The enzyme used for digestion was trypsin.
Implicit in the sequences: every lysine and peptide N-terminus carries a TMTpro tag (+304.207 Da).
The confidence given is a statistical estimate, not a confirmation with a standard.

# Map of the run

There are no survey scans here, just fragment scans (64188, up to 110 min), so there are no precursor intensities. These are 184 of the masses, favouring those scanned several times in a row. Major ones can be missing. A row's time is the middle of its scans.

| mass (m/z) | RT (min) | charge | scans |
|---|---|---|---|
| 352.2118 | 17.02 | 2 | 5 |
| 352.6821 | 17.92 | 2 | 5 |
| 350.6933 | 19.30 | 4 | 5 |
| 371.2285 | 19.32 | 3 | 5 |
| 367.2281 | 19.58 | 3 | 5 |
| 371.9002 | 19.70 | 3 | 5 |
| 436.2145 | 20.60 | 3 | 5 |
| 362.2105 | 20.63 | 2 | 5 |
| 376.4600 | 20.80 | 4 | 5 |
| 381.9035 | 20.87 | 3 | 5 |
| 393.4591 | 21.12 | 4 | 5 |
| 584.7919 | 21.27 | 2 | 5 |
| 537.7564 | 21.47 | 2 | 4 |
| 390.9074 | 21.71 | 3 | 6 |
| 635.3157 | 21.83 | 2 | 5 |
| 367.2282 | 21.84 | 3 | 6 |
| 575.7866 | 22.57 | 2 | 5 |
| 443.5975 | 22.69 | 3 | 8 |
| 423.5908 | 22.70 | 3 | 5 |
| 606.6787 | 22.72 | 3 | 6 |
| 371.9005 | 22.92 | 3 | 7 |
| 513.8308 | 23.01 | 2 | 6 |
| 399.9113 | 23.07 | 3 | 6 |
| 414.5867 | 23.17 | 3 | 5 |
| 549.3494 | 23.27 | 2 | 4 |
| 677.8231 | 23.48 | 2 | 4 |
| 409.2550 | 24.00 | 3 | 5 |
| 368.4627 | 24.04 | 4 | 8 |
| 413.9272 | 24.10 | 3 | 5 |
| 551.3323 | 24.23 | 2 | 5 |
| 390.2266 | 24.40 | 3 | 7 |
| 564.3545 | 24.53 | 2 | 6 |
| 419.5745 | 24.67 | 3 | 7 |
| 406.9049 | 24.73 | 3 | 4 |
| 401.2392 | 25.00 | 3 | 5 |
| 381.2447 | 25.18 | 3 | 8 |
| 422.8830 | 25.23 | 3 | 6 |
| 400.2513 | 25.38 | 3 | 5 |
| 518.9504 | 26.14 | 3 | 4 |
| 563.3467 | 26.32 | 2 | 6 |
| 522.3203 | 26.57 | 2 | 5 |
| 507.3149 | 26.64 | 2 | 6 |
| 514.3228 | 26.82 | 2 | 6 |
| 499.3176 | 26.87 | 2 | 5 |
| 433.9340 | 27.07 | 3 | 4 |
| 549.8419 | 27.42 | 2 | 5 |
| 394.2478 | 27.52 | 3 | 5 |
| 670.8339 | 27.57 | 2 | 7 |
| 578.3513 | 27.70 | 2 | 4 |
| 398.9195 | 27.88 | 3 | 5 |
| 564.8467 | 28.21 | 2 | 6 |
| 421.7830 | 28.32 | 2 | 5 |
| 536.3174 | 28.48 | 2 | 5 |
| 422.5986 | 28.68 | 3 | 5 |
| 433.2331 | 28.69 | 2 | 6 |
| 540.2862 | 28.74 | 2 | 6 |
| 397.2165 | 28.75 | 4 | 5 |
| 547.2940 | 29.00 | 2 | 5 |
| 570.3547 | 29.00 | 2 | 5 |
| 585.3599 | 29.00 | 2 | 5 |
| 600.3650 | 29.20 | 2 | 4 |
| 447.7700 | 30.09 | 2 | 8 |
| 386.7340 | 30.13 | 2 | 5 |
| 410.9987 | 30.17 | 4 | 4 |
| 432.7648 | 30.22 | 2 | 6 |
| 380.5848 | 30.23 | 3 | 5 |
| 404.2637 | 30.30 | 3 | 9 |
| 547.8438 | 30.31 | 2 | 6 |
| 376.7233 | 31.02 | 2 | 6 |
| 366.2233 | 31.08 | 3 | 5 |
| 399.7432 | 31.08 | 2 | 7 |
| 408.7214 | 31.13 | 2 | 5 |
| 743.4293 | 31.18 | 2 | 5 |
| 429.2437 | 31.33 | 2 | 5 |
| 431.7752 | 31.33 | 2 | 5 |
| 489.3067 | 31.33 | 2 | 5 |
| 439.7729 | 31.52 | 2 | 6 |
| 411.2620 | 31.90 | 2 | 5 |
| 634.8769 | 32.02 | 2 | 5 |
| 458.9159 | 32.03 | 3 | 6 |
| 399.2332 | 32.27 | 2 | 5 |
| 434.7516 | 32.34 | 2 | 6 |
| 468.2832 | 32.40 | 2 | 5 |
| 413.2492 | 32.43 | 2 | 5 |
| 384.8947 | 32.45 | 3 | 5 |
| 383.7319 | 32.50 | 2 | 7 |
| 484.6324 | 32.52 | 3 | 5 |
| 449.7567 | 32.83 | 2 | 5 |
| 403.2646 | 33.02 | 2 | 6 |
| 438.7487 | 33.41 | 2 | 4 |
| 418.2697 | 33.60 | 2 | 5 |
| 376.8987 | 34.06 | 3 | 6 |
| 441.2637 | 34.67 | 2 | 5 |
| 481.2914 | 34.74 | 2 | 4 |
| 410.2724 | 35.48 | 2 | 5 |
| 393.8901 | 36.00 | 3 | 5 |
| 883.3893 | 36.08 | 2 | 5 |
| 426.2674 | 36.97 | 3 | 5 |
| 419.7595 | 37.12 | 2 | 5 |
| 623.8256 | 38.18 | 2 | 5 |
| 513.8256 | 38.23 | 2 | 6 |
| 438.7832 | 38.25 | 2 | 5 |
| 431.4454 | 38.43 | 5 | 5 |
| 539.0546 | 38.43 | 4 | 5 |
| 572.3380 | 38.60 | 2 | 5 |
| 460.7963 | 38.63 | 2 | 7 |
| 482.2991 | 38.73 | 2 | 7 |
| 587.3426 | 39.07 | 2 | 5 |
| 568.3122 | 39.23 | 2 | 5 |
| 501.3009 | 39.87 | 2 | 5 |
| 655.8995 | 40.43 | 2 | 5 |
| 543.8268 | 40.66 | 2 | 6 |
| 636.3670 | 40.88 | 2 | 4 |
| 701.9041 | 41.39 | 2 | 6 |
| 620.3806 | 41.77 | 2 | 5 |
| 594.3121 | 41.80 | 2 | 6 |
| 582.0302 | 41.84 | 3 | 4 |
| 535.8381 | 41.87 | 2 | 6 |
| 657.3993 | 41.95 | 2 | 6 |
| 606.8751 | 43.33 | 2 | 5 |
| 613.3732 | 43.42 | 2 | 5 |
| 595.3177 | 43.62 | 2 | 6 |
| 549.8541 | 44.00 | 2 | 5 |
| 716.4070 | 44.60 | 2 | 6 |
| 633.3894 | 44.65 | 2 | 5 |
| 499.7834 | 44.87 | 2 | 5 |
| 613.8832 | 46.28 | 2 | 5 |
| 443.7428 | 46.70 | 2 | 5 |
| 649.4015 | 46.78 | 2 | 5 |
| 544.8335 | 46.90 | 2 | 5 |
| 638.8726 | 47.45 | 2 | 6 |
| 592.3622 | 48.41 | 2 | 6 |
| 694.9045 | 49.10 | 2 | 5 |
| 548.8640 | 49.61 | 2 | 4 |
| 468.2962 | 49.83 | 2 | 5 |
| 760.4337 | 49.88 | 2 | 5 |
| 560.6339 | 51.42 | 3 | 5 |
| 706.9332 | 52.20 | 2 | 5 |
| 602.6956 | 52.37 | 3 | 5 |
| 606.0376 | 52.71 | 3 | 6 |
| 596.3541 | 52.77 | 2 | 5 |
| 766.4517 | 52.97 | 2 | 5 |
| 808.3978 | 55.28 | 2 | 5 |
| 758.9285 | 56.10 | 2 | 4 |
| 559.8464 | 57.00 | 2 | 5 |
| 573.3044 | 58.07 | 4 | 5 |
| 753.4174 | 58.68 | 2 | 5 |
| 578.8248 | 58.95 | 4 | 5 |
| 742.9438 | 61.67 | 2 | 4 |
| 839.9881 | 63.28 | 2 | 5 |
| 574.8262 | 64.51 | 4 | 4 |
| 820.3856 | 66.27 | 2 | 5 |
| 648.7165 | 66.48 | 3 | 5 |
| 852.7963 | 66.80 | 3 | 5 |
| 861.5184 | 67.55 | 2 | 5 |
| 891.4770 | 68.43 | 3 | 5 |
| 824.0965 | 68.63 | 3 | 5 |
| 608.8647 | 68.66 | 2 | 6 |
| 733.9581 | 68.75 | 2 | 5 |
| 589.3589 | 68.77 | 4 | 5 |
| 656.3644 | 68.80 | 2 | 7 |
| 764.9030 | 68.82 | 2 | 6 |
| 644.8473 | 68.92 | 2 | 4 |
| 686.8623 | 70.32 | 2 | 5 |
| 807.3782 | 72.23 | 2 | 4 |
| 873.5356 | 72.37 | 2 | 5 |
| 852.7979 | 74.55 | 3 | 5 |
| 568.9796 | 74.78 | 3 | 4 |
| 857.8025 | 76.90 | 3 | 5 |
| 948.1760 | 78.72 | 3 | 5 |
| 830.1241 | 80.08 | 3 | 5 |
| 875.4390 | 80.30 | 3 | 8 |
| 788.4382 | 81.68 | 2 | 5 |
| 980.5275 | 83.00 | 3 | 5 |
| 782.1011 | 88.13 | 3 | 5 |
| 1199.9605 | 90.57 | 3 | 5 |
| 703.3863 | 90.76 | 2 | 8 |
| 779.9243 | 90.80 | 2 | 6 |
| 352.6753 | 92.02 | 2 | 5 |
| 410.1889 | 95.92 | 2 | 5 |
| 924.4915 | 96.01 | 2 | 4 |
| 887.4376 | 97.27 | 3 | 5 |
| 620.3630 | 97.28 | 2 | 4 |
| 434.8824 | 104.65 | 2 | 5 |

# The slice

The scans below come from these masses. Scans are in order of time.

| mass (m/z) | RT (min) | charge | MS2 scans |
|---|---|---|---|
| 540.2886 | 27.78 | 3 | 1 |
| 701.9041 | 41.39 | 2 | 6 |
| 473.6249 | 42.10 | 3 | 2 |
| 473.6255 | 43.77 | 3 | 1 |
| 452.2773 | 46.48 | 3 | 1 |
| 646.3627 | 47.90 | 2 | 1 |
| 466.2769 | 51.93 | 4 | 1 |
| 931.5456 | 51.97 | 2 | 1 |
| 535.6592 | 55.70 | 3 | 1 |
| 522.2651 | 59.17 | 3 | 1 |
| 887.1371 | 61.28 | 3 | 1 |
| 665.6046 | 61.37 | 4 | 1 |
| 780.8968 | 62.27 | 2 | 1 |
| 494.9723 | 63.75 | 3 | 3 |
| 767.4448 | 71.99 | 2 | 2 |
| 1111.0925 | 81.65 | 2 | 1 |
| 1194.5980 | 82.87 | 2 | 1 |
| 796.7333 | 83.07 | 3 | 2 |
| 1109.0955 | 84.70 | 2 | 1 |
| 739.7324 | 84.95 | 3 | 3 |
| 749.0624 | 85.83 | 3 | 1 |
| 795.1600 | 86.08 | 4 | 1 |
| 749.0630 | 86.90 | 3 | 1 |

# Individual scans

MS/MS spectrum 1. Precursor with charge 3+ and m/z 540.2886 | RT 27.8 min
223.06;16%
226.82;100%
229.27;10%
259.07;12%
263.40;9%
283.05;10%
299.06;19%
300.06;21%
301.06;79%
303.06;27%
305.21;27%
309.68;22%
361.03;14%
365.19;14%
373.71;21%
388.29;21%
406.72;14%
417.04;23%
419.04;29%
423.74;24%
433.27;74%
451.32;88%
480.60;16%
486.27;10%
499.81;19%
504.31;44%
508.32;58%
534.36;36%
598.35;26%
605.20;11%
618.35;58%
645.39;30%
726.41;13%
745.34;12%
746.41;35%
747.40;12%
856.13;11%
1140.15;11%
Leading candidate: QANQM(+15.99)QM(+15.99)K
Confidence: 99%
Peak annotations:
223.06;16% "?"
226.82;100% "?"
229.27;10% "?"
259.07;12% "?"
263.40;9% "?"
283.05;10% "?"
299.06;19% "?"
300.06;21% "?"
301.06;79% "?"
303.06;27% "?"
305.21;27% "intact tag"
309.68;22% "?"
361.03;14% "?"
365.19;14% "?"
373.71;21% "?"
388.29;21% "?"
406.72;14% "?"
417.04;23% "?"
419.04;29% "?"
423.74;24% "?"
433.27;74% "b1"
451.32;88% "y1"
480.60;16% "?"
486.27;10% "?"
499.81;19% "?"
504.31;44% "b2"
508.32;58% "?"
534.36;36% "y2-CH4SO"
598.35;26% "y2"
605.20;11% "?"
618.35;58% "b3"
645.39;30% "?"
726.41;13% "y3"
745.34;12% "?"
746.41;35% "b4"
747.40;12% "?"
856.13;11% "?"
1140.15;11% "?"

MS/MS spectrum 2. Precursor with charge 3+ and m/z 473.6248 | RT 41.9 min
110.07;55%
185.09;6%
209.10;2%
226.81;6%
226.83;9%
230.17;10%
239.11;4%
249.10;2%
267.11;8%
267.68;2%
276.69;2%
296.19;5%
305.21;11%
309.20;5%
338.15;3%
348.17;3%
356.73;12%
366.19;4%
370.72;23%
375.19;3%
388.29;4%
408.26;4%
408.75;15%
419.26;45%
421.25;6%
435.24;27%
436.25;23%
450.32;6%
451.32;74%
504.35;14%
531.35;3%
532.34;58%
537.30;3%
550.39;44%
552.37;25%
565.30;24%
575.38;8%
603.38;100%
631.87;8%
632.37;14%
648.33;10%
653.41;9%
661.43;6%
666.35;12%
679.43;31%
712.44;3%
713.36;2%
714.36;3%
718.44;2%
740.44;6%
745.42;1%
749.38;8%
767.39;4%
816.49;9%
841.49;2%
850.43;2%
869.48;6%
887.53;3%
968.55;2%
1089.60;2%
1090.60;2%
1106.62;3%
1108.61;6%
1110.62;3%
Leading candidate: NIAHQ(+0.98)VK
Confidence: 99%
Peak annotations:
110.07;55% "imm H"
185.09;6% "?"
209.10;2% "int(AH)"
226.81;6% "?"
226.83;9% "?"
230.17;10% "?"
239.11;4% "int(HQ(+0.98)-CO)"
249.10;2% "?"
267.11;8% "int(HQ(+0.98))"
267.68;2% "?"
276.69;2% "?"
296.19;5% "?"
305.21;11% "intact tag"
309.20;5% "?"
338.15;3% "int(AHQ(+0.98))"
348.17;3% "?"
356.73;12% "?"
366.19;4% "?"
370.72;23% "b4++"
375.19;3% "?"
388.29;4% "?"
408.26;4% "?"
408.75;15% "y4++"
419.26;45% "b1"
421.25;6% "?"
435.24;27% "b5++"
436.25;23% "?"
450.32;6% "?"
451.32;74% "y1"
504.35;14% "a2"
531.35;3% "?"
532.34;58% "b2"
537.30;3% "?"
550.39;44% "y2"
552.37;25% "?"
565.30;24% "?"
575.38;8% "a3"
603.38;100% "b3"
631.87;8% "?"
632.37;14% "?"
648.33;10% "?"
653.41;9% "?"
661.43;6% "?"
666.35;12% "?"
679.43;31% "y3"
712.44;3% "a4"
713.36;2% "?"
714.36;3% "?"
718.44;2% "?"
740.44;6% "b4"
745.42;1% "?"
749.38;8% "?"
767.39;4% "?"
816.49;9% "y4"
841.49;2% "a5"
850.43;2% "?"
869.48;6% "b5"
887.53;3% "y5"
968.55;2% "b6"
1089.60;2% "?"
1090.60;2% "?"
1106.62;3% "?"
1108.61;6% "?"
1110.62;3% "?"

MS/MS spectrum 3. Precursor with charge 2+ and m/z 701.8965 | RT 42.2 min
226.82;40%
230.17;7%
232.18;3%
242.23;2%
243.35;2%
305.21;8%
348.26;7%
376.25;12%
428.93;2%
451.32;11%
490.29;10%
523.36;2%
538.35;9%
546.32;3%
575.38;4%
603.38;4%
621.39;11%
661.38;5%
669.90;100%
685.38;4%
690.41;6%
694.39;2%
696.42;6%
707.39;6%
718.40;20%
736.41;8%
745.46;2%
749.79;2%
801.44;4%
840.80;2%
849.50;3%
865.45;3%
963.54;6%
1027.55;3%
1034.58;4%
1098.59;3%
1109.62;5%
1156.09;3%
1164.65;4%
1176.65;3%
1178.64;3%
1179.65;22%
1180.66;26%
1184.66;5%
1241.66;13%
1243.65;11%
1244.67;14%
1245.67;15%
Leading candidate: ANLDM(+15.99)SK
Confidence: 99%
Peak annotations:
226.82;40% "?"
230.17;7% "?"
232.18;3% "?"
242.23;2% "?"
243.35;2% "?"
305.21;8% "intact tag"
348.26;7% "a1"
376.25;12% "b1"
428.93;2% "?"
451.32;11% "y1"
490.29;10% "b2"
523.36;2% "?"
538.35;9% "y2"
546.32;3% "?"
575.38;4% "a3"
603.38;4% "b3"
621.39;11% "y3-CH4SO"
661.38;5% "?"
669.90;100% "precursor-CH4SO++"
685.38;4% "y3"
690.41;6% "a4"
694.39;2% "?"
696.42;6% "?"
707.39;6% "?"
718.40;20% "b4"
736.41;8% "y4-CH4SO"
745.46;2% "?"
749.79;2% "?"
801.44;4% "b5-CH4SO"
840.80;2% "?"
849.50;3% "y5-CH4SO"
865.45;3% "b5"
963.54;6% "y6-CH4SO"
1027.55;3% "y6"
1034.58;4% "?"
1098.59;3% "?"
1109.62;5% "?"
1156.09;3% "?"
1164.65;4% "?"
1176.65;3% "?"
1178.64;3% "?"
1179.65;22% "?"
1180.66;26% "?"
1184.66;5% "?"
1241.66;13% "?"
1243.65;11% "?"
1244.67;14% "?"
1245.67;15% "?"

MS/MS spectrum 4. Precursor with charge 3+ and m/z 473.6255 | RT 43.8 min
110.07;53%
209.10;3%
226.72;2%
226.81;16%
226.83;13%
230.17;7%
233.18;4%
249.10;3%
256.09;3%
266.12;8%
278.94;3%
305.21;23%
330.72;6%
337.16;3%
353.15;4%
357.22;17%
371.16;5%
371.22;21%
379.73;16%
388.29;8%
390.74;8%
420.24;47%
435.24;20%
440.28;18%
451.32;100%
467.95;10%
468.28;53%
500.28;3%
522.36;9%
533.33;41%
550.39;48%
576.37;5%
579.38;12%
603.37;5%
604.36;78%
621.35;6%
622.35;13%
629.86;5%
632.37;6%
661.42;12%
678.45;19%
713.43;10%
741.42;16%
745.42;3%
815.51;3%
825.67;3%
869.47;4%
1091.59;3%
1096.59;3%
The same precursor as scan 2, but 2 min later. A modification may sit on another residue here, which would move the fragments between the two sites. Recurring here: that scan's b5, b5++, y1 and y2.
Leading candidate: N(+0.98)IAHQVK
Confidence: 99%
Peak annotations:
110.07;53% "imm H"
209.10;3% "int(AH)"
226.72;2% "?"
226.81;16% "?"
226.83;13% "?"
230.17;7% "?"
233.18;4% "?"
249.10;3% "?"
256.09;3% "?"
266.12;8% "int(HQ)"
278.94;3% "?"
305.21;23% "intact tag"
330.72;6% "?"
337.16;3% "int(AHQ)"
353.15;4% "?"
357.22;17% "?"
371.16;5% "?"
371.22;21% "b4++"
379.73;16% "?"
388.29;8% "?"
390.74;8% "?"
420.24;47% "b1"
435.24;20% "b5++"
440.28;18% "?"
451.32;100% "y1"
467.95;10% "precursor-NH3+++"
468.28;53% "?"
500.28;3% "?"
522.36;9% "?"
533.33;41% "b2"
550.39;48% "y2"
576.37;5% "a3"
579.38;12% "?"
603.37;5% "?"
604.36;78% "b3"
621.35;6% "?"
622.35;13% "?"
629.86;5% "?"
632.37;6% "?"
661.42;12% "y3-NH3"
678.45;19% "y3"
713.43;10% "a4"
741.42;16% "b4"
745.42;3% "?"
815.51;3% "y4"
825.67;3% "?"
869.47;4% "b5"
1091.59;3% "?"
1096.59;3% "?"

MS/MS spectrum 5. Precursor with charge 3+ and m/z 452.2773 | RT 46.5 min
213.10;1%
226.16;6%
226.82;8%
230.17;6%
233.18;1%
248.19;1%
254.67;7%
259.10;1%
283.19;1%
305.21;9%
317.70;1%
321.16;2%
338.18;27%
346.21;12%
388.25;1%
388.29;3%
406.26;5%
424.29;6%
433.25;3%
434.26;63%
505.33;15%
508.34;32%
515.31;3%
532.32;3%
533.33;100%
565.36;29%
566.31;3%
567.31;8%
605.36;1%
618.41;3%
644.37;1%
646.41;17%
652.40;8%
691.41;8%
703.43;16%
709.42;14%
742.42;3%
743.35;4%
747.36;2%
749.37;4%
Leading candidate: EVIGSGGK
Confidence: 99%
Peak annotations:
213.10;1% "?"
226.16;6% "y1++"
226.82;8% "?"
230.17;6% "?"
233.18;1% "?"
248.19;1% "?"
254.67;7% "y2++"
259.10;1% "int(GSGG)"
283.19;1% "y3++"
305.21;9% "intact tag"
317.70;1% "y4-H2O++"
321.16;2% "?"
338.18;27% "?"
346.21;12% "y5-H2O++"
388.25;1% "?"
388.29;3% "?"
406.26;5% "a1"
424.29;6% "?"
433.25;3% "?"
434.26;63% "b1"
505.33;15% "a2"
508.34;32% "y2"
515.31;3% "b2-H2O"
532.32;3% "?"
533.33;100% "b2"
565.36;29% "y3"
566.31;3% "?"
567.31;8% "?"
605.36;1% "?"
618.41;3% "a3"
644.37;1% "?"
646.41;17% "b3"
652.40;8% "y4"
691.41;8% "y5-H2O"
703.43;16% "b4"
709.42;14% "y5"
742.42;3% "?"
743.35;4% "?"
747.36;2% "?"
749.37;4% "?"

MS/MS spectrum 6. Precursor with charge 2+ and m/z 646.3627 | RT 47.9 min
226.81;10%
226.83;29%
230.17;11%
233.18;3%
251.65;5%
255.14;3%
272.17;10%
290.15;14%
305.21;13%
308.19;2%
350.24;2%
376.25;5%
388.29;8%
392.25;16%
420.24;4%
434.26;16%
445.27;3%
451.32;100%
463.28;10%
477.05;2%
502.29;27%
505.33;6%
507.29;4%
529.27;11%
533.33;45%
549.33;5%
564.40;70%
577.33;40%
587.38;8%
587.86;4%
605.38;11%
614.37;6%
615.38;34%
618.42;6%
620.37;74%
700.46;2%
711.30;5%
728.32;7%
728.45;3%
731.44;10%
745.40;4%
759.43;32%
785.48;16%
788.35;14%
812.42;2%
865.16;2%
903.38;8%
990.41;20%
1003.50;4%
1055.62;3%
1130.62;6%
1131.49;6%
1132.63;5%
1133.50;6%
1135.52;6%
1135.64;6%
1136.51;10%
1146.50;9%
Leading candidate: no reliable match

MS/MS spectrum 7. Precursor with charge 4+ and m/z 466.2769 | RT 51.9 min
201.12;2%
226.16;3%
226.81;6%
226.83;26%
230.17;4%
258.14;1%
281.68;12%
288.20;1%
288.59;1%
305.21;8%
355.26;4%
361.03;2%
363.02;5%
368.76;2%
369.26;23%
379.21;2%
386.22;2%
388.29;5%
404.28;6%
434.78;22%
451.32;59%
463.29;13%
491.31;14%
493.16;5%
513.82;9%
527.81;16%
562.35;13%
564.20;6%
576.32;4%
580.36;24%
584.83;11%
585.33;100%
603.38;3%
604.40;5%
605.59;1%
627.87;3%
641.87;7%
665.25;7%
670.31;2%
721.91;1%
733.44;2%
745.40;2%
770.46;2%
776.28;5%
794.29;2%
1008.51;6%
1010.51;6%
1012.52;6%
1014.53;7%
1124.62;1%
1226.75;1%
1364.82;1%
Leading candidate: KMGEDLEK
Confidence: 99%
Peak annotations:
201.12;2% "?"
226.16;3% "y1++"
226.81;6% "?"
226.83;26% "?"
230.17;4% "?"
258.14;1% "?"
281.68;12% "y2-H2O++"
288.20;1% "?"
288.59;1% "?"
305.21;8% "intact tag"
355.26;4% "?"
361.03;2% "?"
363.02;5% "?"
368.76;2% "?"
369.26;23% "b1++"
379.21;2% "?"
386.22;2% "?"
388.29;5% "?"
404.28;6% "?"
434.78;22% "b2++"
451.32;59% "y1"
463.29;13% "b3++"
491.31;14% "?"
493.16;5% "?"
513.82;9% "?"
527.81;16% "b4++"
562.35;13% "y2-H2O"
564.20;6% "?"
576.32;4% "b5-H2O++"
580.36;24% "y2"
584.83;11% "?"
585.33;100% "b5++"
603.38;3% "?"
604.40;5% "?"
605.59;1% "?"
627.87;3% "?"
641.87;7% "b6++"
665.25;7% "?"
670.31;2% "?"
721.91;1% "?"
733.44;2% "?"
745.40;2% "?"
770.46;2% "?"
776.28;5% "?"
794.29;2% "?"
1008.51;6% "?"
1010.51;6% "?"
1012.52;6% "?"
1014.53;7% "?"
1124.62;1% "?"
1226.75;1% "?"
1364.82;1% "?"

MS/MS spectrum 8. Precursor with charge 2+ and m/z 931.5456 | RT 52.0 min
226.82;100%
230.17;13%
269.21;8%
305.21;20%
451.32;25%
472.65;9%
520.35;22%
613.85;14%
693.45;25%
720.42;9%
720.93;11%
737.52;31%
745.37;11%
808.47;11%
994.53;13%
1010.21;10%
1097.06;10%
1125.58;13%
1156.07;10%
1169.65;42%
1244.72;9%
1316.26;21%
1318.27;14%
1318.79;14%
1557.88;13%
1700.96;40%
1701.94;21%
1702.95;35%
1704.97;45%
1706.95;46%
Leading candidate: KMGEDLEK
Confidence: 99%
Peak annotations:
226.82;100% "?"
230.17;13% "?"
269.21;8% "?"
305.21;20% "intact tag"
451.32;25% "y1"
472.65;9% "?"
520.35;22% "?"
613.85;14% "?"
693.45;25% "y3"
720.42;9% "?"
720.93;11% "?"
737.52;31% "b1"
745.37;11% "?"
808.47;11% "y4"
994.53;13% "y6"
1010.21;10% "?"
1097.06;10% "?"
1125.58;13% "y7"
1156.07;10% "?"
1169.65;42% "b5"
1244.72;9% "?"
1316.26;21% "?"
1318.27;14% "?"
1318.79;14% "?"
1557.88;13% "?"
1700.96;40% "?"
1701.94;21% "?"
1702.95;35% "?"
1704.97;45% "?"
1706.95;46% "?"

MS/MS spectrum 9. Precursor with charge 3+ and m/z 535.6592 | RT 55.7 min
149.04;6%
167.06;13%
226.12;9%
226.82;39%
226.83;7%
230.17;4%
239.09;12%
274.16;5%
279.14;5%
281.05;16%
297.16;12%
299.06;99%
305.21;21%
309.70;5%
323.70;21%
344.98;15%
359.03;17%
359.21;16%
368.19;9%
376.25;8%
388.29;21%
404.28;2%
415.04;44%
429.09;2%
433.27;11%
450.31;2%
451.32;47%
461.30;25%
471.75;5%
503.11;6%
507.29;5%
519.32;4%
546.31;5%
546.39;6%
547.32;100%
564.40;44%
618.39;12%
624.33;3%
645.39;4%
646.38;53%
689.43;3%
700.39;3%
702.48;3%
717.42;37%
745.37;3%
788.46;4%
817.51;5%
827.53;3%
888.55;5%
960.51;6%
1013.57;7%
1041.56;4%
Leading candidate: unidentified

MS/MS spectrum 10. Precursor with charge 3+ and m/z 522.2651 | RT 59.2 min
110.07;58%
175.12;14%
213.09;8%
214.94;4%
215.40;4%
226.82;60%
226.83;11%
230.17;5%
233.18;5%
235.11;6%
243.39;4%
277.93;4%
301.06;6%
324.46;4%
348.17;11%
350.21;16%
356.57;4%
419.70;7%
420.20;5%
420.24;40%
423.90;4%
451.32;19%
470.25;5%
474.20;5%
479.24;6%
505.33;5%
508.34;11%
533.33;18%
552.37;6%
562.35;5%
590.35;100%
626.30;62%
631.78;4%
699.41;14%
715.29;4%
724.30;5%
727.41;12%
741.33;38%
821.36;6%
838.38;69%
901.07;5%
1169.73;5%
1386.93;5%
Leading candidate: DLGHPDFNW(+3.99)R
Confidence: 90%
Peak annotations:
110.07;58% "imm H"
175.12;14% "y1"
213.09;8% "int(PD)"
214.94;4% "?"
215.40;4% "?"
226.82;60% "?"
226.83;11% "?"
230.17;5% "?"
233.18;5% "?"
235.11;6% "?"
243.39;4% "?"
277.93;4% "?"
301.06;6% "?"
324.46;4% "?"
348.17;11% "y2-NH3"
350.21;16% "?"
356.57;4% "?"
419.70;7% "y6++"
420.20;5% "?"
420.24;40% "b1"
423.90;4% "?"
451.32;19% "?"
470.25;5% "b6++"
474.20;5% "int(PDFN)"
479.24;6% "y3"
505.33;5% "a2"
508.34;11% "?"
533.33;18% "b2"
552.37;6% "?"
562.35;5% "a3"
590.35;100% "b3"
626.30;62% "y4"
631.78;4% "?"
699.41;14% "a4"
715.29;4% "?"
724.30;5% "y5-NH3"
727.41;12% "b4"
741.33;38% "y5"
821.36;6% "y6-NH3"
838.38;69% "y6"
901.07;5% "?"
1169.73;5% "?"
1386.93;5% "?"

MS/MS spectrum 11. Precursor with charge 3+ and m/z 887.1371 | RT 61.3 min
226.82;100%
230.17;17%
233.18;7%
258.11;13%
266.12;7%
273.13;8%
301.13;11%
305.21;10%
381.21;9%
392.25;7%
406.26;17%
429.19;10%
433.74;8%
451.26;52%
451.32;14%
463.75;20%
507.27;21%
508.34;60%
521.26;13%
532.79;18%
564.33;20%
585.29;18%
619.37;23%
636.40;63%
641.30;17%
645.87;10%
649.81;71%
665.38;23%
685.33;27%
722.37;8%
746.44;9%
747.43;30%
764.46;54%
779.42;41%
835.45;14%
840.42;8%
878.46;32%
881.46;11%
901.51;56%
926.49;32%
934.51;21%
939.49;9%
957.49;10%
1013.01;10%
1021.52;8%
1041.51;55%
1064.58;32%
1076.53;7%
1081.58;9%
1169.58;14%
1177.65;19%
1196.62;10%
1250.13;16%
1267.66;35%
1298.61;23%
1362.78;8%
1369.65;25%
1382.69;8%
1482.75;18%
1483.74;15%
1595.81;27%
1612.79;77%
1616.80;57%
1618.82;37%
Leading candidate: TGTTNFDQEALLYHQQGK
Confidence: 99%
Peak annotations:
226.82;100% "?"
230.17;17% "?"
233.18;7% "?"
258.11;13% "int(QE)"
266.12;7% "int(HQ)"
273.13;8% "int(YH-CO)"
301.13;11% "int(YH)"
305.21;10% "intact tag"
381.21;9% "?"
392.25;7% "?"
406.26;17% "b1"
429.19;10% "int(YHQ)"
433.74;8% "?"
451.26;52% "y5++"
451.32;14% "y1"
463.75;20% "?"
507.27;21% "?"
508.34;60% "y2"
521.26;13% "?"
532.79;18% "y6++"
564.33;20% "b3"
585.29;18% "?"
619.37;23% "y3-NH3"
636.40;63% "y3"
641.30;17% "?"
645.87;10% "y8++"
649.81;71% "?"
665.38;23% "b4"
685.33;27% "?"
722.37;8% "?"
746.44;9% "y4-H2O"
747.43;30% "y4-NH3"
764.46;54% "y4"
779.42;41% "b5"
835.45;14% "?"
840.42;8% "?"
878.46;32% "?"
881.46;11% "precursor-NH3+++"
901.51;56% "y5"
926.49;32% "b6"
934.51;21% "?"
939.49;9% "?"
957.49;10% "?"
1013.01;10% "?"
1021.52;8% "?"
1041.51;55% "b7"
1064.58;32% "y6"
1076.53;7% "b16++"
1081.58;9% "?"
1169.58;14% "b8"
1177.65;19% "y7"
1196.62;10% "?"
1250.13;16% "?"
1267.66;35% "?"
1298.61;23% "b9"
1362.78;8% "?"
1369.65;25% "b10"
1382.69;8% "?"
1482.75;18% "?"
1483.74;15% "?"
1595.81;27% "b12"
1612.79;77% "?"
1616.80;57% "?"
1618.82;37% "?"

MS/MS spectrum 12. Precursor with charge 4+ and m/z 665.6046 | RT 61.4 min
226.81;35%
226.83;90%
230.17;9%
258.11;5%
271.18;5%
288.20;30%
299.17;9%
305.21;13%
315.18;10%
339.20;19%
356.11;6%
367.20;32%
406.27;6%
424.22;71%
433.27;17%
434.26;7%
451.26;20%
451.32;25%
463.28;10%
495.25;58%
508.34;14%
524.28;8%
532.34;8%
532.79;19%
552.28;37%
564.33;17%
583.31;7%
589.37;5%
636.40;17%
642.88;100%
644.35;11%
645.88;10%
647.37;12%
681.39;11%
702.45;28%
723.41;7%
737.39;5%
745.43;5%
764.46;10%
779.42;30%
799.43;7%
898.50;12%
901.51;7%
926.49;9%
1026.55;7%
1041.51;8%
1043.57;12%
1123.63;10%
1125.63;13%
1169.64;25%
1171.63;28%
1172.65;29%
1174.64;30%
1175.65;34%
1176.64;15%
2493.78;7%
The same neutral mass as scan 11, in a different charge state and at about the same time. Recurring here: that scan's y1, y2, y3, y4, y5, y5++, y6++ and y8++.
Leading candidate: TGTTNFDQEALLYHQQGK
Confidence: 99%
Peak annotations:
226.81;35% "?"
226.83;90% "?"
230.17;9% "?"
258.11;5% "?"
271.18;5% "?"
288.20;30% "?"
299.17;9% "?"
305.21;13% "intact tag"
315.18;10% "?"
339.20;19% "?"
356.11;6% "?"
367.20;32% "?"
406.27;6% "b1"
424.22;71% "?"
433.27;17% "?"
434.26;7% "?"
451.26;20% "y5++"
451.32;25% "y1"
463.28;10% "b2"
495.25;58% "?"
508.34;14% "y2"
524.28;8% "y6-NH3++"
532.34;8% "?"
532.79;19% "y6++"
552.28;37% "?"
564.33;17% "b3"
583.31;7% "?"
589.37;5% "?"
636.40;17% "y3"
642.88;100% "?"
644.35;11% "?"
645.88;10% "y8++"
647.37;12% "b4-H2O"
681.39;11% "y9++"
702.45;28% "?"
723.41;7% "?"
737.39;5% "?"
745.43;5% "?"
764.46;10% "y4"
779.42;30% "b5"
799.43;7% "?"
898.50;12% "a6"
901.51;7% "y5"
926.49;9% "b6"
1026.55;7% "?"
1041.51;8% "b7"
1043.57;12% "?"
1123.63;10% "?"
1125.63;13% "?"
1169.64;25% "?"
1171.63;28% "?"
1172.65;29% "?"
1174.64;30% "?"
1175.65;34% "?"
1176.64;15% "?"
2493.78;7% "?"

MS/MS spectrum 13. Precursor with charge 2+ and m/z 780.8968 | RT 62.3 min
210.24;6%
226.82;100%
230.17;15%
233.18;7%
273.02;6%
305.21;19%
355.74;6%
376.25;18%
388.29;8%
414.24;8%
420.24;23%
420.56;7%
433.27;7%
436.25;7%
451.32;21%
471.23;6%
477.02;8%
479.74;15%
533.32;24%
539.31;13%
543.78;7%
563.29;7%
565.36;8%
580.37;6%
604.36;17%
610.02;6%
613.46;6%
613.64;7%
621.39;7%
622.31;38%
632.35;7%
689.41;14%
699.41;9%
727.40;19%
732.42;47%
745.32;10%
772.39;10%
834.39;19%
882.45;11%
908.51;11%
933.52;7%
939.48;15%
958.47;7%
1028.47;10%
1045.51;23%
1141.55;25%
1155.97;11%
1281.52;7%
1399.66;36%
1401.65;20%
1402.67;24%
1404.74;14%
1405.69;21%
Compared with scan 10, this peptide measures about 3.99 Da lighter. Shared peaks include scan 10's b1, b2 and b4. Moved by the same mass: that scan's y4 to 622.31, y6 to 834.39.
Leading candidate: DLGHPDFNWR
Confidence: 98%
Peak annotations:
210.24;6% "?"
226.82;100% "?"
230.17;15% "?"
233.18;7% "?"
273.02;6% "?"
305.21;19% "intact tag"
355.74;6% "?"
376.25;18% "?"
388.29;8% "?"
414.24;8% "?"
420.24;23% "b1"
420.56;7% "?"
433.27;7% "?"
436.25;7% "?"
451.32;21% "?"
471.23;6% "?"
477.02;8% "?"
479.74;15% "?"
533.32;24% "b2"
539.31;13% "?"
543.78;7% "b7++"
563.29;7% "?"
565.36;8% "?"
580.37;6% "?"
604.36;17% "?"
610.02;6% "?"
613.46;6% "?"
613.64;7% "?"
621.39;7% "?"
622.31;38% "y4"
632.35;7% "?"
689.41;14% "?"
699.41;9% "a4"
727.40;19% "b4"
732.42;47% "?"
745.32;10% "?"
772.39;10% "precursor-NH3++"
834.39;19% "y6"
882.45;11% "?"
908.51;11% "?"
933.52;7% "?"
939.48;15% "b6"
958.47;7% "?"
1028.47;10% "y8"
1045.51;23% "?"
1141.55;25% "y9"
1155.97;11% "?"
1281.52;7% "?"
1399.66;36% "?"
1401.65;20% "?"
1402.67;24% "?"
1404.74;14% "?"
1405.69;21% "?"

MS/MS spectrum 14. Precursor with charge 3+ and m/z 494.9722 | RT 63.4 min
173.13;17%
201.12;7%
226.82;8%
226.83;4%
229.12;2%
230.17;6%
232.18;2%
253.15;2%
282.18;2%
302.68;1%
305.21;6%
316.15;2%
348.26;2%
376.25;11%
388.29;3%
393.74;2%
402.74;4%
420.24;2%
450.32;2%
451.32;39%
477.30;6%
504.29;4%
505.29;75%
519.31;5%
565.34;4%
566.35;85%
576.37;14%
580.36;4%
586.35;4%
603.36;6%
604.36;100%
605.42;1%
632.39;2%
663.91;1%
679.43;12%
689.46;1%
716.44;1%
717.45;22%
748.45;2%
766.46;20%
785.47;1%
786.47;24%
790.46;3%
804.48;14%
Leading candidate: AEVISIDK
Confidence: 99%
Peak annotations:
173.13;17% "int(IS-CO)"
201.12;7% "int(IS)"
226.82;8% "?"
226.83;4% "?"
229.12;2% "int(EV)"
230.17;6% "?"
232.18;2% "?"
253.15;2% "?"
282.18;2% "?"
302.68;1% "?"
305.21;6% "intact tag"
316.15;2% "int(SID)"
348.26;2% "a1"
376.25;11% "b1"
388.29;3% "?"
393.74;2% "?"
402.74;4% "?"
420.24;2% "?"
450.32;2% "?"
451.32;39% "y1"
477.30;6% "a2"
504.29;4% "?"
505.29;75% "b2"
519.31;5% "?"
565.34;4% "?"
566.35;85% "y2"
576.37;14% "a3"
580.36;4% "?"
586.35;4% "b3-H2O"
603.36;6% "?"
604.36;100% "b3"
605.42;1% "?"
632.39;2% "?"
663.91;1% "?"
679.43;12% "y3"
689.46;1% "?"
716.44;1% "?"
717.45;22% "b4"
748.45;2% "y4-H2O"
766.46;20% "y4"
785.47;1% "?"
786.47;24% "b5-H2O"
790.46;3% "?"
804.48;14% "b5"

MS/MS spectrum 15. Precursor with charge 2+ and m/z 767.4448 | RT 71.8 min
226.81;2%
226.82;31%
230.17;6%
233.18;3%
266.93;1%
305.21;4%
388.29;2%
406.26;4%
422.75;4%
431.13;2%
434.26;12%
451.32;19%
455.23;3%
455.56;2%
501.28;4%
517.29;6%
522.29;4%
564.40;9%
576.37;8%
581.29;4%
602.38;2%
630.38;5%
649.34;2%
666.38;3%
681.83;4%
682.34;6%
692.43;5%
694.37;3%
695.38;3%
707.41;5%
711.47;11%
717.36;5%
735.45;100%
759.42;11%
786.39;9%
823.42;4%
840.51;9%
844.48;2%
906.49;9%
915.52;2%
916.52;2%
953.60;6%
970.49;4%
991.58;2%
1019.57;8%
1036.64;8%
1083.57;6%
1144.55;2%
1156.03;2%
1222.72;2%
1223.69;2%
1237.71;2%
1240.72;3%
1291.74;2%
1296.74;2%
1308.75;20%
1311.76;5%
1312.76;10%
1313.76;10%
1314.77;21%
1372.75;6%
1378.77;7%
Leading candidate: EM(+15.99)IEFLK
Confidence: 99%
Peak annotations:
226.81;2% "?"
226.82;31% "?"
230.17;6% "?"
233.18;3% "?"
266.93;1% "?"
305.21;4% "intact tag"
388.29;2% "?"
406.26;4% "a1"
422.75;4% "?"
431.13;2% "?"
434.26;12% "b1"
451.32;19% "y1"
455.23;3% "?"
455.56;2% "?"
501.28;4% "?"
517.29;6% "b2-CH4SO"
522.29;4% "?"
564.40;9% "y2"
576.37;8% "?"
581.29;4% "b2"
602.38;2% "?"
630.38;5% "b3-CH4SO"
649.34;2% "?"
666.38;3% "a3"
681.83;4% "?"
682.34;6% "?"
692.43;5% "?"
694.37;3% "b3"
695.38;3% "?"
707.41;5% "?"
711.47;11% "y3"
717.36;5% "?"
735.45;100% "precursor-CH4SO++"
759.42;11% "b4-CH4SO"
786.39;9% "?"
823.42;4% "b4"
840.51;9% "y4"
844.48;2% "?"
906.49;9% "b5-CH4SO"
915.52;2% "?"
916.52;2% "?"
953.60;6% "y5"
970.49;4% "b5"
991.58;2% "?"
1019.57;8% "b6-CH4SO"
1036.64;8% "y6-CH4SO"
1083.57;6% "b6"
1144.55;2% "?"
1156.03;2% "?"
1222.72;2% "?"
1223.69;2% "?"
1237.71;2% "?"
1240.72;3% "?"
1291.74;2% "?"
1296.74;2% "?"
1308.75;20% "?"
1311.76;5% "?"
1312.76;10% "?"
1313.76;10% "?"
1314.77;21% "?"
1372.75;6% "?"
1378.77;7% "?"

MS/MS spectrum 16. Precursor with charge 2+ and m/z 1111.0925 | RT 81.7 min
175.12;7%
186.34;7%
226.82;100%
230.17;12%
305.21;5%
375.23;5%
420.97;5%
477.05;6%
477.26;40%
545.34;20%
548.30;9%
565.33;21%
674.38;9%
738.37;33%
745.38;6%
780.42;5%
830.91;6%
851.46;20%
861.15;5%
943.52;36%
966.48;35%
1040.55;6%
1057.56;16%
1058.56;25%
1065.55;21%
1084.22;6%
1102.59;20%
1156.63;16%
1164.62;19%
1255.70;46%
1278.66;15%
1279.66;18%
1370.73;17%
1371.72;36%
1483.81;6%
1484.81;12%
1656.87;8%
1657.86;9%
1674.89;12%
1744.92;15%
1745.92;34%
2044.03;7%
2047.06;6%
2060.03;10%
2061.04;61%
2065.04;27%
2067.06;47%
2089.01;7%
Leading candidate: GDAW(+3.99)IDVVNPATEAVISR
Confidence: 90%
Peak annotations:
175.12;7% "y1"
186.34;7% "?"
226.82;100% "?"
230.17;12% "?"
305.21;5% "intact tag"
375.23;5% "y3"
420.97;5% "?"
477.05;6% "?"
477.26;40% "b2"
545.34;20% "y5"
548.30;9% "b3"
565.33;21% "?"
674.38;9% "y6"
738.37;33% "b4"
745.38;6% "?"
780.42;5% "?"
830.91;6% "?"
851.46;20% "b5"
861.15;5% "?"
943.52;36% "y9"
966.48;35% "b6"
1040.55;6% "y10-NH3"
1057.56;16% "y10"
1058.56;25% "?"
1065.55;21% "b7"
1084.22;6% "?"
1102.59;20% "precursor-NH3++"
1156.63;16% "y11"
1164.62;19% "b8"
1255.70;46% "y12"
1278.66;15% "b9"
1279.66;18% "b9 M+1"
1370.73;17% "y13"
1371.72;36% "?"
1483.81;6% "y14"
1484.81;12% "?"
1656.87;8% "y15-NH3"
1657.86;9% "y15-NH3 M+1"
1674.89;12% "?"
1744.92;15% "y16"
1745.92;34% "?"
2044.03;7% "?"
2047.06;6% "b17"
2060.03;10% "?"
2061.04;61% "?"
2065.04;27% "?"
2067.06;47% "?"
2089.01;7% "?"

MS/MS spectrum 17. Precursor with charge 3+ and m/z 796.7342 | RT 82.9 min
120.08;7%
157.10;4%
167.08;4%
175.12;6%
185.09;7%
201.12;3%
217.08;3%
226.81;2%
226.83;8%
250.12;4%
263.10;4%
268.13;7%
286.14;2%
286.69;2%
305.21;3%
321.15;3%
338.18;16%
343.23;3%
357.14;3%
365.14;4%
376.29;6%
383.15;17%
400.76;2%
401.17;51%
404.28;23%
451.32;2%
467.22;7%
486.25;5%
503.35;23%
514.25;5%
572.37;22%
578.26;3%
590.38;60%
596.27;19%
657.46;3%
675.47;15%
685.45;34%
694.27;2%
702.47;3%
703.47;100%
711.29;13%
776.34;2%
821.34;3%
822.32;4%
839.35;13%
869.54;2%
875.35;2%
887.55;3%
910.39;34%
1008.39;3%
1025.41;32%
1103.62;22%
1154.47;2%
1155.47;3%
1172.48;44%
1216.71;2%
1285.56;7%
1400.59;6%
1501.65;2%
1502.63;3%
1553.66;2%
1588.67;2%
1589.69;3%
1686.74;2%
Leading candidate: VVSLPSTDIFDAQDEEYR
Confidence: 99%
Peak annotations:
120.08;7% "imm F"
157.10;4% "int(PS-CO)"
167.08;4% "int(PS-H2O)"
175.12;6% "y1"
185.09;7% "int(PS)"
201.12;3% "int(SL)"
217.08;3% "int(TD)"
226.81;2% "?"
226.83;8% "?"
250.12;4% "?"
263.10;4% "int(FD)"
268.13;7% "int(PST-H2O)"
286.14;2% "int(PST)"
286.69;2% "?"
305.21;3% "intact tag"
321.15;3% "y2-NH3"
338.18;16% "y2"
343.23;3% "?"
357.14;3% "?"
365.14;4% "?"
376.29;6% "a1"
383.15;17% "?"
400.76;2% "?"
401.17;51% "int(PSTD)"
404.28;23% "b1"
451.32;2% "?"
467.22;7% "y3"
486.25;5% "?"
503.35;23% "b2"
514.25;5% "int(PSTDI)"
572.37;22% "b3-H2O"
578.26;3% "y4-H2O"
590.38;60% "b3"
596.27;19% "y4"
657.46;3% "?"
675.47;15% "a4"
685.45;34% "b4-H2O"
694.27;2% "y5-NH3"
702.47;3% "?"
703.47;100% "b4"
711.29;13% "y5"
776.34;2% "?"
821.34;3% "y6-H2O"
822.32;4% "y6-NH3"
839.35;13% "y6"
869.54;2% "b6-H2O"
875.35;2% "?"
887.55;3% "b6"
910.39;34% "y7"
1008.39;3% "y8-NH3"
1025.41;32% "y8"
1103.62;22% "b8"
1154.47;2% "y9-H2O"
1155.47;3% "y9-H2O M+1"
1172.48;44% "y9"
1216.71;2% "b9"
1285.56;7% "y10"
1400.59;6% "y11"
1501.65;2% "y12"
1502.63;3% "?"
1553.66;2% "?"
1588.67;2% "y13"
1589.69;3% "y13 M+1"
1686.74;2% "?"

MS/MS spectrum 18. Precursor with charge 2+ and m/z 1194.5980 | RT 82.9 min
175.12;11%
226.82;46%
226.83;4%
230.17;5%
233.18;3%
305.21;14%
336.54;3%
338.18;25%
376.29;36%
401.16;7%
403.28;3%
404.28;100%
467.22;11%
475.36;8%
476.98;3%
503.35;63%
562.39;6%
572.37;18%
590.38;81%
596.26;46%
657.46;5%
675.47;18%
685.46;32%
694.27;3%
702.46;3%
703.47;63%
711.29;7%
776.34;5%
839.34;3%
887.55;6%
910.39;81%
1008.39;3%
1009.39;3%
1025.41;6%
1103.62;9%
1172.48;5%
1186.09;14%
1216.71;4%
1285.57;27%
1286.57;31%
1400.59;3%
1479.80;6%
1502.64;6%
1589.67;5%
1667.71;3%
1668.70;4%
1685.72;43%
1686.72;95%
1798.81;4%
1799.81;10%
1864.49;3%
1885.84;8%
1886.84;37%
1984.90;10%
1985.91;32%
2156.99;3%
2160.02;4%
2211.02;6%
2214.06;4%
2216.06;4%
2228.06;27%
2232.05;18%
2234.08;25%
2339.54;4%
Same neutral mass as scan 17, at another charge and at about the same time. The peaks in common include scan 17's y4, y5, y6, y7, y8, y9, y10 and y11.
Leading candidate: VVSLPSTDIFDAQDEEYR
Confidence: 99%
Peak annotations:
175.12;11% "y1"
226.82;46% "?"
226.83;4% "?"
230.17;5% "?"
233.18;3% "?"
305.21;14% "intact tag"
336.54;3% "?"
338.18;25% "y2"
376.29;36% "a1"
401.16;7% "int(PSTD)"
403.28;3% "?"
404.28;100% "b1"
467.22;11% "y3"
475.36;8% "a2"
476.98;3% "?"
503.35;63% "b2"
562.39;6% "a3"
572.37;18% "b3-H2O"
590.38;81% "b3"
596.26;46% "y4"
657.46;5% "?"
675.47;18% "a4"
685.46;32% "b4-H2O"
694.27;3% "y5-NH3"
702.46;3% "?"
703.47;63% "b4"
711.29;7% "y5"
776.34;5% "?"
839.34;3% "y6"
887.55;6% "b6"
910.39;81% "y7"
1008.39;3% "y8-NH3"
1009.39;3% "y8-NH3 M+1"
1025.41;6% "y8"
1103.62;9% "b8"
1172.48;5% "y9"
1186.09;14% "precursor-NH3++"
1216.71;4% "b9"
1285.57;27% "y10"
1286.57;31% "y10 M+1"
1400.59;3% "y11"
1479.80;6% "?"
1502.64;6% "?"
1589.67;5% "?"
1667.71;3% "y14-H2O"
1668.70;4% "y14-NH3"
1685.72;43% "y14"
1686.72;95% "?"
1798.81;4% "y15"
1799.81;10% "?"
1864.49;3% "?"
1885.84;8% "y16"
1886.84;37% "?"
1984.90;10% "y17"
1985.91;32% "?"
2156.99;3% "?"
2160.02;4% "?"
2211.02;6% "?"
2214.06;4% "b17"
2216.06;4% "?"
2228.06;27% "?"
2232.05;18% "?"
2234.08;25% "?"
2339.54;4% "?"

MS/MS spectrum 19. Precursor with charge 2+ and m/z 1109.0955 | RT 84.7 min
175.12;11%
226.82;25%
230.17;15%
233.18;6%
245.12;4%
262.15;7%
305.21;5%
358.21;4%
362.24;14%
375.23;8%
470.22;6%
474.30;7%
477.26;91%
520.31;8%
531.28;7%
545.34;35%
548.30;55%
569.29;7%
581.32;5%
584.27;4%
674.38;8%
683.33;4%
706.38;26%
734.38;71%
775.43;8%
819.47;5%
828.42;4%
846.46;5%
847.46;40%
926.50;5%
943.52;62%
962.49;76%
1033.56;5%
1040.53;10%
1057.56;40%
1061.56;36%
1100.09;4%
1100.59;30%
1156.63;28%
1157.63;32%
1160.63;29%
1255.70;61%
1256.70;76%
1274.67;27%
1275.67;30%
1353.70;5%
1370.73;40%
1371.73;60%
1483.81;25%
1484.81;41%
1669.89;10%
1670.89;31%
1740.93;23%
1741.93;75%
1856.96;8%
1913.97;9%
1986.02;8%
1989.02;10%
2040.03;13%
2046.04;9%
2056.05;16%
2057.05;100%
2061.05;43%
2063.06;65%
Compared with scan 16, the neutral mass is about 3.99 Da lighter. The peaks in common include scan 16's y5, y6, y9, y10, y11, y12, y13 and y14. Shifted by that mass: that scan's b4 to 734.38, b5 to 847.46, b6 to 962.49, b7 to 1061.56, b8 to 1160.63.
Leading candidate: GDAWIDVVNPATEAVISR
Confidence: 99%
Peak annotations:
175.12;11% "y1"
226.82;25% "?"
230.17;15% "?"
233.18;6% "?"
245.12;4% "y2-NH3"
262.15;7% "y2"
305.21;5% "intact tag"
358.21;4% "y3-NH3"
362.24;14% "b1"
375.23;8% "y3"
470.22;6% "int(PATEA)"
474.30;7% "y4"
477.26;91% "b2"
520.31;8% "a3"
531.28;7% "?"
545.34;35% "y5"
548.30;55% "b3"
569.29;7% "int(PATEAV)"
581.32;5% "?"
584.27;4% "?"
674.38;8% "y6"
683.33;4% "?"
706.38;26% "a4"
734.38;71% "b4"
775.43;8% "y7"
819.47;5% "a5"
828.42;4% "?"
846.46;5% "y8"
847.46;40% "b5"
926.50;5% "y9-NH3"
943.52;62% "y9"
962.49;76% "b6"
1033.56;5% "a7"
1040.53;10% "y10-NH3"
1057.56;40% "y10"
1061.56;36% "b7"
1100.09;4% "precursor-H2O++"
1100.59;30% "precursor-NH3++"
1156.63;28% "y11"
1157.63;32% "y11 M+1"
1160.63;29% "b8"
1255.70;61% "y12"
1256.70;76% "y12 M+1"
1274.67;27% "b9"
1275.67;30% "b9 M+1"
1353.70;5% "b10-H2O"
1370.73;40% "y13"
1371.73;60% "b10"
1483.81;25% "y14"
1484.81;41% "y14 M+1"
1669.89;10% "y15"
1670.89;31% "?"
1740.93;23% "y16"
1741.93;75% "?"
1856.96;8% "?"
1913.97;9% "?"
1986.02;8% "?"
1989.02;10% "?"
2040.03;13% "?"
2046.04;9% "?"
2056.05;16% "?"
2057.05;100% "?"
2061.05;43% "?"
2063.06;65% "?"

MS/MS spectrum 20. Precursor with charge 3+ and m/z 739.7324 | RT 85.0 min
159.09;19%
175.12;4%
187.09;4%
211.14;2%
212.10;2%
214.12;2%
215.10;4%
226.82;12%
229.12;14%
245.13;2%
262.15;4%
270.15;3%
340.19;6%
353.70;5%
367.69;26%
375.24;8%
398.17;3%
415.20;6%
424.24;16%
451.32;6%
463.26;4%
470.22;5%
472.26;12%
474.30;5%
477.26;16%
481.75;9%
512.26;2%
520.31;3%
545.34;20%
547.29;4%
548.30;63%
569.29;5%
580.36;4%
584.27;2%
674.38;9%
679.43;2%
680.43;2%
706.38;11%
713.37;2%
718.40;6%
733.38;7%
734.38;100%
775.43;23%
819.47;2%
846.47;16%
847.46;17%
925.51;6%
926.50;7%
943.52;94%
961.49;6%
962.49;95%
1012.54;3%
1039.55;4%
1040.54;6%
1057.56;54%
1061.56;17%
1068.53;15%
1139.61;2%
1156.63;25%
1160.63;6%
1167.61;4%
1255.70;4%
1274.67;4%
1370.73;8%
Same neutral mass as scan 19, at another charge and at about the same time. The peaks in common include scan 19's y6, y7, y8, y9, y10, y11, y12 and y13.
Leading candidate: GDAWIDVVNPATEAVISR
Confidence: 99%
Peak annotations:
159.09;19% "imm W"
175.12;4% "y1"
187.09;4% "?"
211.14;2% "?"
212.10;2% "int(NP)"
214.12;2% "int(VN)"
215.10;4% "int(DV)"
226.82;12% "?"
229.12;14% "int(ID)"
245.13;2% "y2-NH3"
262.15;4% "y2"
270.15;3% "int(PAT)"
340.19;6% "?"
353.70;5% "?"
367.69;26% "?"
375.24;8% "y3"
398.17;3% "?"
415.20;6% "int(WID)"
424.24;16% "?"
451.32;6% "?"
463.26;4% "y9-H2O++"
470.22;5% "int(PATEA)"
472.26;12% "y9++"
474.30;5% "y4"
477.26;16% "b2"
481.75;9% "?"
512.26;2% "?"
520.31;3% "a3"
545.34;20% "y5"
547.29;4% "?"
548.30;63% "b3"
569.29;5% "int(PATEAV)"
580.36;4% "?"
584.27;2% "?"
674.38;9% "y6"
679.43;2% "?"
680.43;2% "?"
706.38;11% "a4"
713.37;2% "?"
718.40;6% "?"
733.38;7% "?"
734.38;100% "b4"
775.43;23% "y7"
819.47;2% "a5"
846.47;16% "y8"
847.46;17% "b5"
925.51;6% "y9-H2O"
926.50;7% "y9-NH3"
943.52;94% "y9"
961.49;6% "?"
962.49;95% "b6"
1012.54;3% "?"
1039.55;4% "y10-H2O"
1040.54;6% "y10-NH3"
1057.56;54% "y10"
1061.56;17% "b7"
1068.53;15% "?"
1139.61;2% "y11-NH3"
1156.63;25% "y11"
1160.63;6% "b8"
1167.61;4% "?"
1255.70;4% "y12"
1274.67;4% "b9"
1370.73;8% "y13"

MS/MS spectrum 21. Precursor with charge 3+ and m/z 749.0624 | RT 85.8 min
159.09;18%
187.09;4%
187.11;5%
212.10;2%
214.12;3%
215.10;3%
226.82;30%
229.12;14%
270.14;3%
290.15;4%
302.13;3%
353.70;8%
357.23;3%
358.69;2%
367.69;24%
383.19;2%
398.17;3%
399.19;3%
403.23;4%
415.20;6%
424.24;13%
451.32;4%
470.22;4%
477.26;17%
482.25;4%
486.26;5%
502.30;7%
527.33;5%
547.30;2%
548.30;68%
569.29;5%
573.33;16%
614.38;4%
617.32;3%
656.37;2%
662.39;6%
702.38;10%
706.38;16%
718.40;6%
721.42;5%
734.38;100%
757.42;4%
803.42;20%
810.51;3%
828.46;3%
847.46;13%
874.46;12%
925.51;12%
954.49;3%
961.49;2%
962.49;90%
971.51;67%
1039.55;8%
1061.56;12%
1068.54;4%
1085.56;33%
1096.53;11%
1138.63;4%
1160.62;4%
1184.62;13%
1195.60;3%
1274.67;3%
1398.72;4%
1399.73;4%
Compared with scan 19, the neutral mass is about 27.99 Da heavier. Shared peaks include scan 19's b2, b3, b4, b5, b6, b7, b8 and b9. Shifted by that mass: scan 19's y2 to 290.15, y3 to 403.23, y4 to 502.30, y5 to 573.33, y6 to 702.38.
Leading candidate: GDAWIDVVNPATEAVIS(+27.99)R
Confidence: 90%
Peak annotations:
159.09;18% "imm W"
187.09;4% "?"
187.11;5% "int(DV-CO)"
212.10;2% "int(NP)"
214.12;3% "int(VN)"
215.10;3% "int(DV)"
226.82;30% "?"
229.12;14% "int(ID)"
270.14;3% "int(PAT)"
290.15;4% "y2"
302.13;3% "int(ATE)"
353.70;8% "?"
357.23;3% "?"
358.69;2% "?"
367.69;24% "?"
383.19;2% "?"
398.17;3% "?"
399.19;3% "int(PATE)"
403.23;4% "y3"
415.20;6% "int(WID)"
424.24;13% "?"
451.32;4% "?"
470.22;4% "int(PATEA)"
477.26;17% "b2"
482.25;4% "?"
486.26;5% "y9++"
502.30;7% "y4"
527.33;5% "?"
547.30;2% "?"
548.30;68% "b3"
569.29;5% "int(PATEAV)"
573.33;16% "y5"
614.38;4% "?"
617.32;3% "?"
656.37;2% "?"
662.39;6% "?"
702.38;10% "y6"
706.38;16% "a4"
718.40;6% "?"
721.42;5% "?"
734.38;100% "b4"
757.42;4% "?"
803.42;20% "y7"
810.51;3% "?"
828.46;3% "?"
847.46;13% "b5"
874.46;12% "y8"
925.51;12% "?"
954.49;3% "y9-NH3"
961.49;2% "?"
962.49;90% "b6"
971.51;67% "y9"
1039.55;8% "?"
1061.56;12% "b7"
1068.54;4% "y10-NH3"
1085.56;33% "y10"
1096.53;11% "?"
1138.63;4% "?"
1160.62;4% "b8"
1184.62;13% "y11"
1195.60;3% "?"
1274.67;3% "b9"
1398.72;4% "y13"
1399.73;4% "y13 M+1"

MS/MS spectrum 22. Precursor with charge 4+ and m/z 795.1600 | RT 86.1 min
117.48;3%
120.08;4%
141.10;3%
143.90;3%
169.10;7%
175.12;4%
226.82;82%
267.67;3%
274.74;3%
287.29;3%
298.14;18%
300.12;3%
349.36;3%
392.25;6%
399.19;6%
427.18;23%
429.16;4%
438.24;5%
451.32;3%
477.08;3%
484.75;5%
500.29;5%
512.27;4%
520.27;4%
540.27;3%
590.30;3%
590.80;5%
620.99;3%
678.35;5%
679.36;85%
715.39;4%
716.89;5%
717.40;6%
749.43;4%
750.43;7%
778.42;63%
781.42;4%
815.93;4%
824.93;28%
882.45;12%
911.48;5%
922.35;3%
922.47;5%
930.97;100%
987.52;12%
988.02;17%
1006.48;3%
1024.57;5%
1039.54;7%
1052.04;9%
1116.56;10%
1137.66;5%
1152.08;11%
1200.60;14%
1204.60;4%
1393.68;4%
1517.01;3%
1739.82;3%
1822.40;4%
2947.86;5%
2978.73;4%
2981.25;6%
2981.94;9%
Leading candidate: SATDVPAEELPDSEMFLLGRPMLQAR
Confidence: 99%
Peak annotations:
117.48;3% "?"
120.08;4% "imm F"
141.10;3% "int(PA-CO)"
143.90;3% "?"
169.10;7% "int(PA)"
175.12;4% "y1"
226.82;82% "?"
267.67;3% "?"
274.74;3% "?"
287.29;3% "?"
298.14;18% "int(PAE)"
300.12;3% "int(PDS)"
349.36;3% "?"
392.25;6% "b1"
399.19;6% "?"
427.18;23% "int(PAEE)"
429.16;4% "int(PDSE)"
438.24;5% "?"
451.32;3% "?"
477.08;3% "?"
484.75;5% "?"
500.29;5% "?"
512.27;4% "?"
520.27;4% "?"
540.27;3% "?"
590.30;3% "?"
590.80;5% "?"
620.99;3% "y16+++"
678.35;5% "?"
679.36;85% "b4"
715.39;4% "y6"
716.89;5% "y12++"
717.40;6% "y12++ M+1"
749.43;4% "?"
750.43;7% "a5"
778.42;63% "b5"
781.42;4% "y13++"
815.93;4% "y14-H2O++"
824.93;28% "y14++"
882.45;12% "y15++"
911.48;5% "y8-NH3"
922.35;3% "?"
922.47;5% "y16-NH3++"
930.97;100% "y16++"
987.52;12% "y17++"
988.02;17% "y17++ M+1"
1006.48;3% "?"
1024.57;5% "y9-NH3"
1039.54;7% "?"
1052.04;9% "y18++"
1116.56;10% "y19++"
1137.66;5% "y10-NH3"
1152.08;11% "y20++"
1200.60;14% "y21++"
1204.60;4% "b9"
1393.68;4% "y25++"
1517.01;3% "?"
1739.82;3% "?"
1822.40;4% "?"
2947.86;5% "?"
2978.73;4% "?"
2981.25;6% "?"
2981.94;9% "?"

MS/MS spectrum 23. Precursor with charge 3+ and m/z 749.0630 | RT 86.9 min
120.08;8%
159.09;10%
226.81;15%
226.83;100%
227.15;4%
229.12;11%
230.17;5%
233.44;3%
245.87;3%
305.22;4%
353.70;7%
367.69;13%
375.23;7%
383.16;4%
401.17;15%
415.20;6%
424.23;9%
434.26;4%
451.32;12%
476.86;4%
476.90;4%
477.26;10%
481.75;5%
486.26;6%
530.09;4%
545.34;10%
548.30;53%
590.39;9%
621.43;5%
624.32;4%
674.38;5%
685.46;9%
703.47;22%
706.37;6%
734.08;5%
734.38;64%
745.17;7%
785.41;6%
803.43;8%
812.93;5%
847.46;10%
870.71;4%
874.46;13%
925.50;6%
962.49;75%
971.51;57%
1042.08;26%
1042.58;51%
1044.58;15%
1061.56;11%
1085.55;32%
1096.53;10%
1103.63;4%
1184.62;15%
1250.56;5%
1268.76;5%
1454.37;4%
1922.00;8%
The same precursor as scan 21. A modification may sit on another residue here, which would move the fragments between the two sites. The peaks in common include that scan's b6, b7, y7, y8, y9, y9++, y10 and y11.
Leading candidate: GDAWIDVVNPAT(+27.99)EAVISR
Confidence: 90%
Peak annotations:
120.08;8% "?"
159.09;10% "imm W"
226.81;15% "?"
226.83;100% "?"
227.15;4% "?"
229.12;11% "int(ID)"
230.17;5% "?"
233.44;3% "?"
245.87;3% "?"
305.22;4% "?"
353.70;7% "?"
367.69;13% "?"
375.23;7% "y3"
383.16;4% "?"
401.17;15% "int(AT(+27.99)EA)"
415.20;6% "int(WID)"
424.23;9% "?"
434.26;4% "?"
451.32;12% "?"
476.86;4% "?"
476.90;4% "?"
477.26;10% "b2"
481.75;5% "?"
486.26;6% "y9++"
530.09;4% "?"
545.34;10% "y5"
548.30;53% "b3"
590.39;9% "?"
621.43;5% "?"
624.32;4% "?"
674.38;5% "y6"
685.46;9% "?"
703.47;22% "?"
706.37;6% "?"
734.08;5% "?"
734.38;64% "b4"
745.17;7% "?"
785.41;6% "y7-H2O"
803.43;8% "y7"
812.93;5% "?"
847.46;10% "b5"
870.71;4% "?"
874.46;13% "y8"
925.50;6% "?"
962.49;75% "b6"
971.51;57% "y9"
1042.08;26% "?"
1042.58;51% "?"
1044.58;15% "?"
1061.56;11% "b7"
1085.55;32% "y10"
1096.53;10% "?"
1103.63;4% "?"
1184.62;15% "y11"
1250.56;5% "?"
1268.76;5% "?"
1454.37;4% "?"
1922.00;8% "?"

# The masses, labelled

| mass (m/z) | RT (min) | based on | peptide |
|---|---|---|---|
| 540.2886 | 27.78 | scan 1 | QANQM(+15.99)QM(+15.99)K |
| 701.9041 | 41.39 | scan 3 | ANLDM(+15.99)SK |
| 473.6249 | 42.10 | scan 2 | NIAHQ(+0.98)VK |
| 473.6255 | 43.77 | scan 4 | N(+0.98)IAHQVK |
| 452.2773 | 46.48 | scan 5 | EVIGSGGK |
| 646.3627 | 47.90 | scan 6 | unlabelled |
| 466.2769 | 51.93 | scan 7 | KMGEDLEK |
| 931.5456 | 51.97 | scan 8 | KMGEDLEK |
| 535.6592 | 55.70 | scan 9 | unlabelled |
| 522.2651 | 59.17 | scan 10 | DLGHPDFNW(+3.99)R |
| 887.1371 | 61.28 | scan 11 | TGTTNFDQEALLYHQQGK |
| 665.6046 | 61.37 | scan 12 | TGTTNFDQEALLYHQQGK |
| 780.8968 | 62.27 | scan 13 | DLGHPDFNWR |
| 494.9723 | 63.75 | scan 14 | AEVISIDK |
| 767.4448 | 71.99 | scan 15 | EM(+15.99)IEFLK |
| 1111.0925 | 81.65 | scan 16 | GDAW(+3.99)IDVVNPATEAVISR |
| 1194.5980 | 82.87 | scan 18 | VVSLPSTDIFDAQDEEYR |
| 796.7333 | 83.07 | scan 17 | VVSLPSTDIFDAQDEEYR |
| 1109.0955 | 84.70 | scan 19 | GDAWIDVVNPATEAVISR |
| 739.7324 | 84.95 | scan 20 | GDAWIDVVNPATEAVISR |
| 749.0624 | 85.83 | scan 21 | GDAWIDVVNPATEAVIS(+27.99)R |
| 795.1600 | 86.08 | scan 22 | SATDVPAEELPDSEMFLLGRPMLQAR |
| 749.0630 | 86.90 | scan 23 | GDAWIDVVNPAT(+27.99)EAVISR |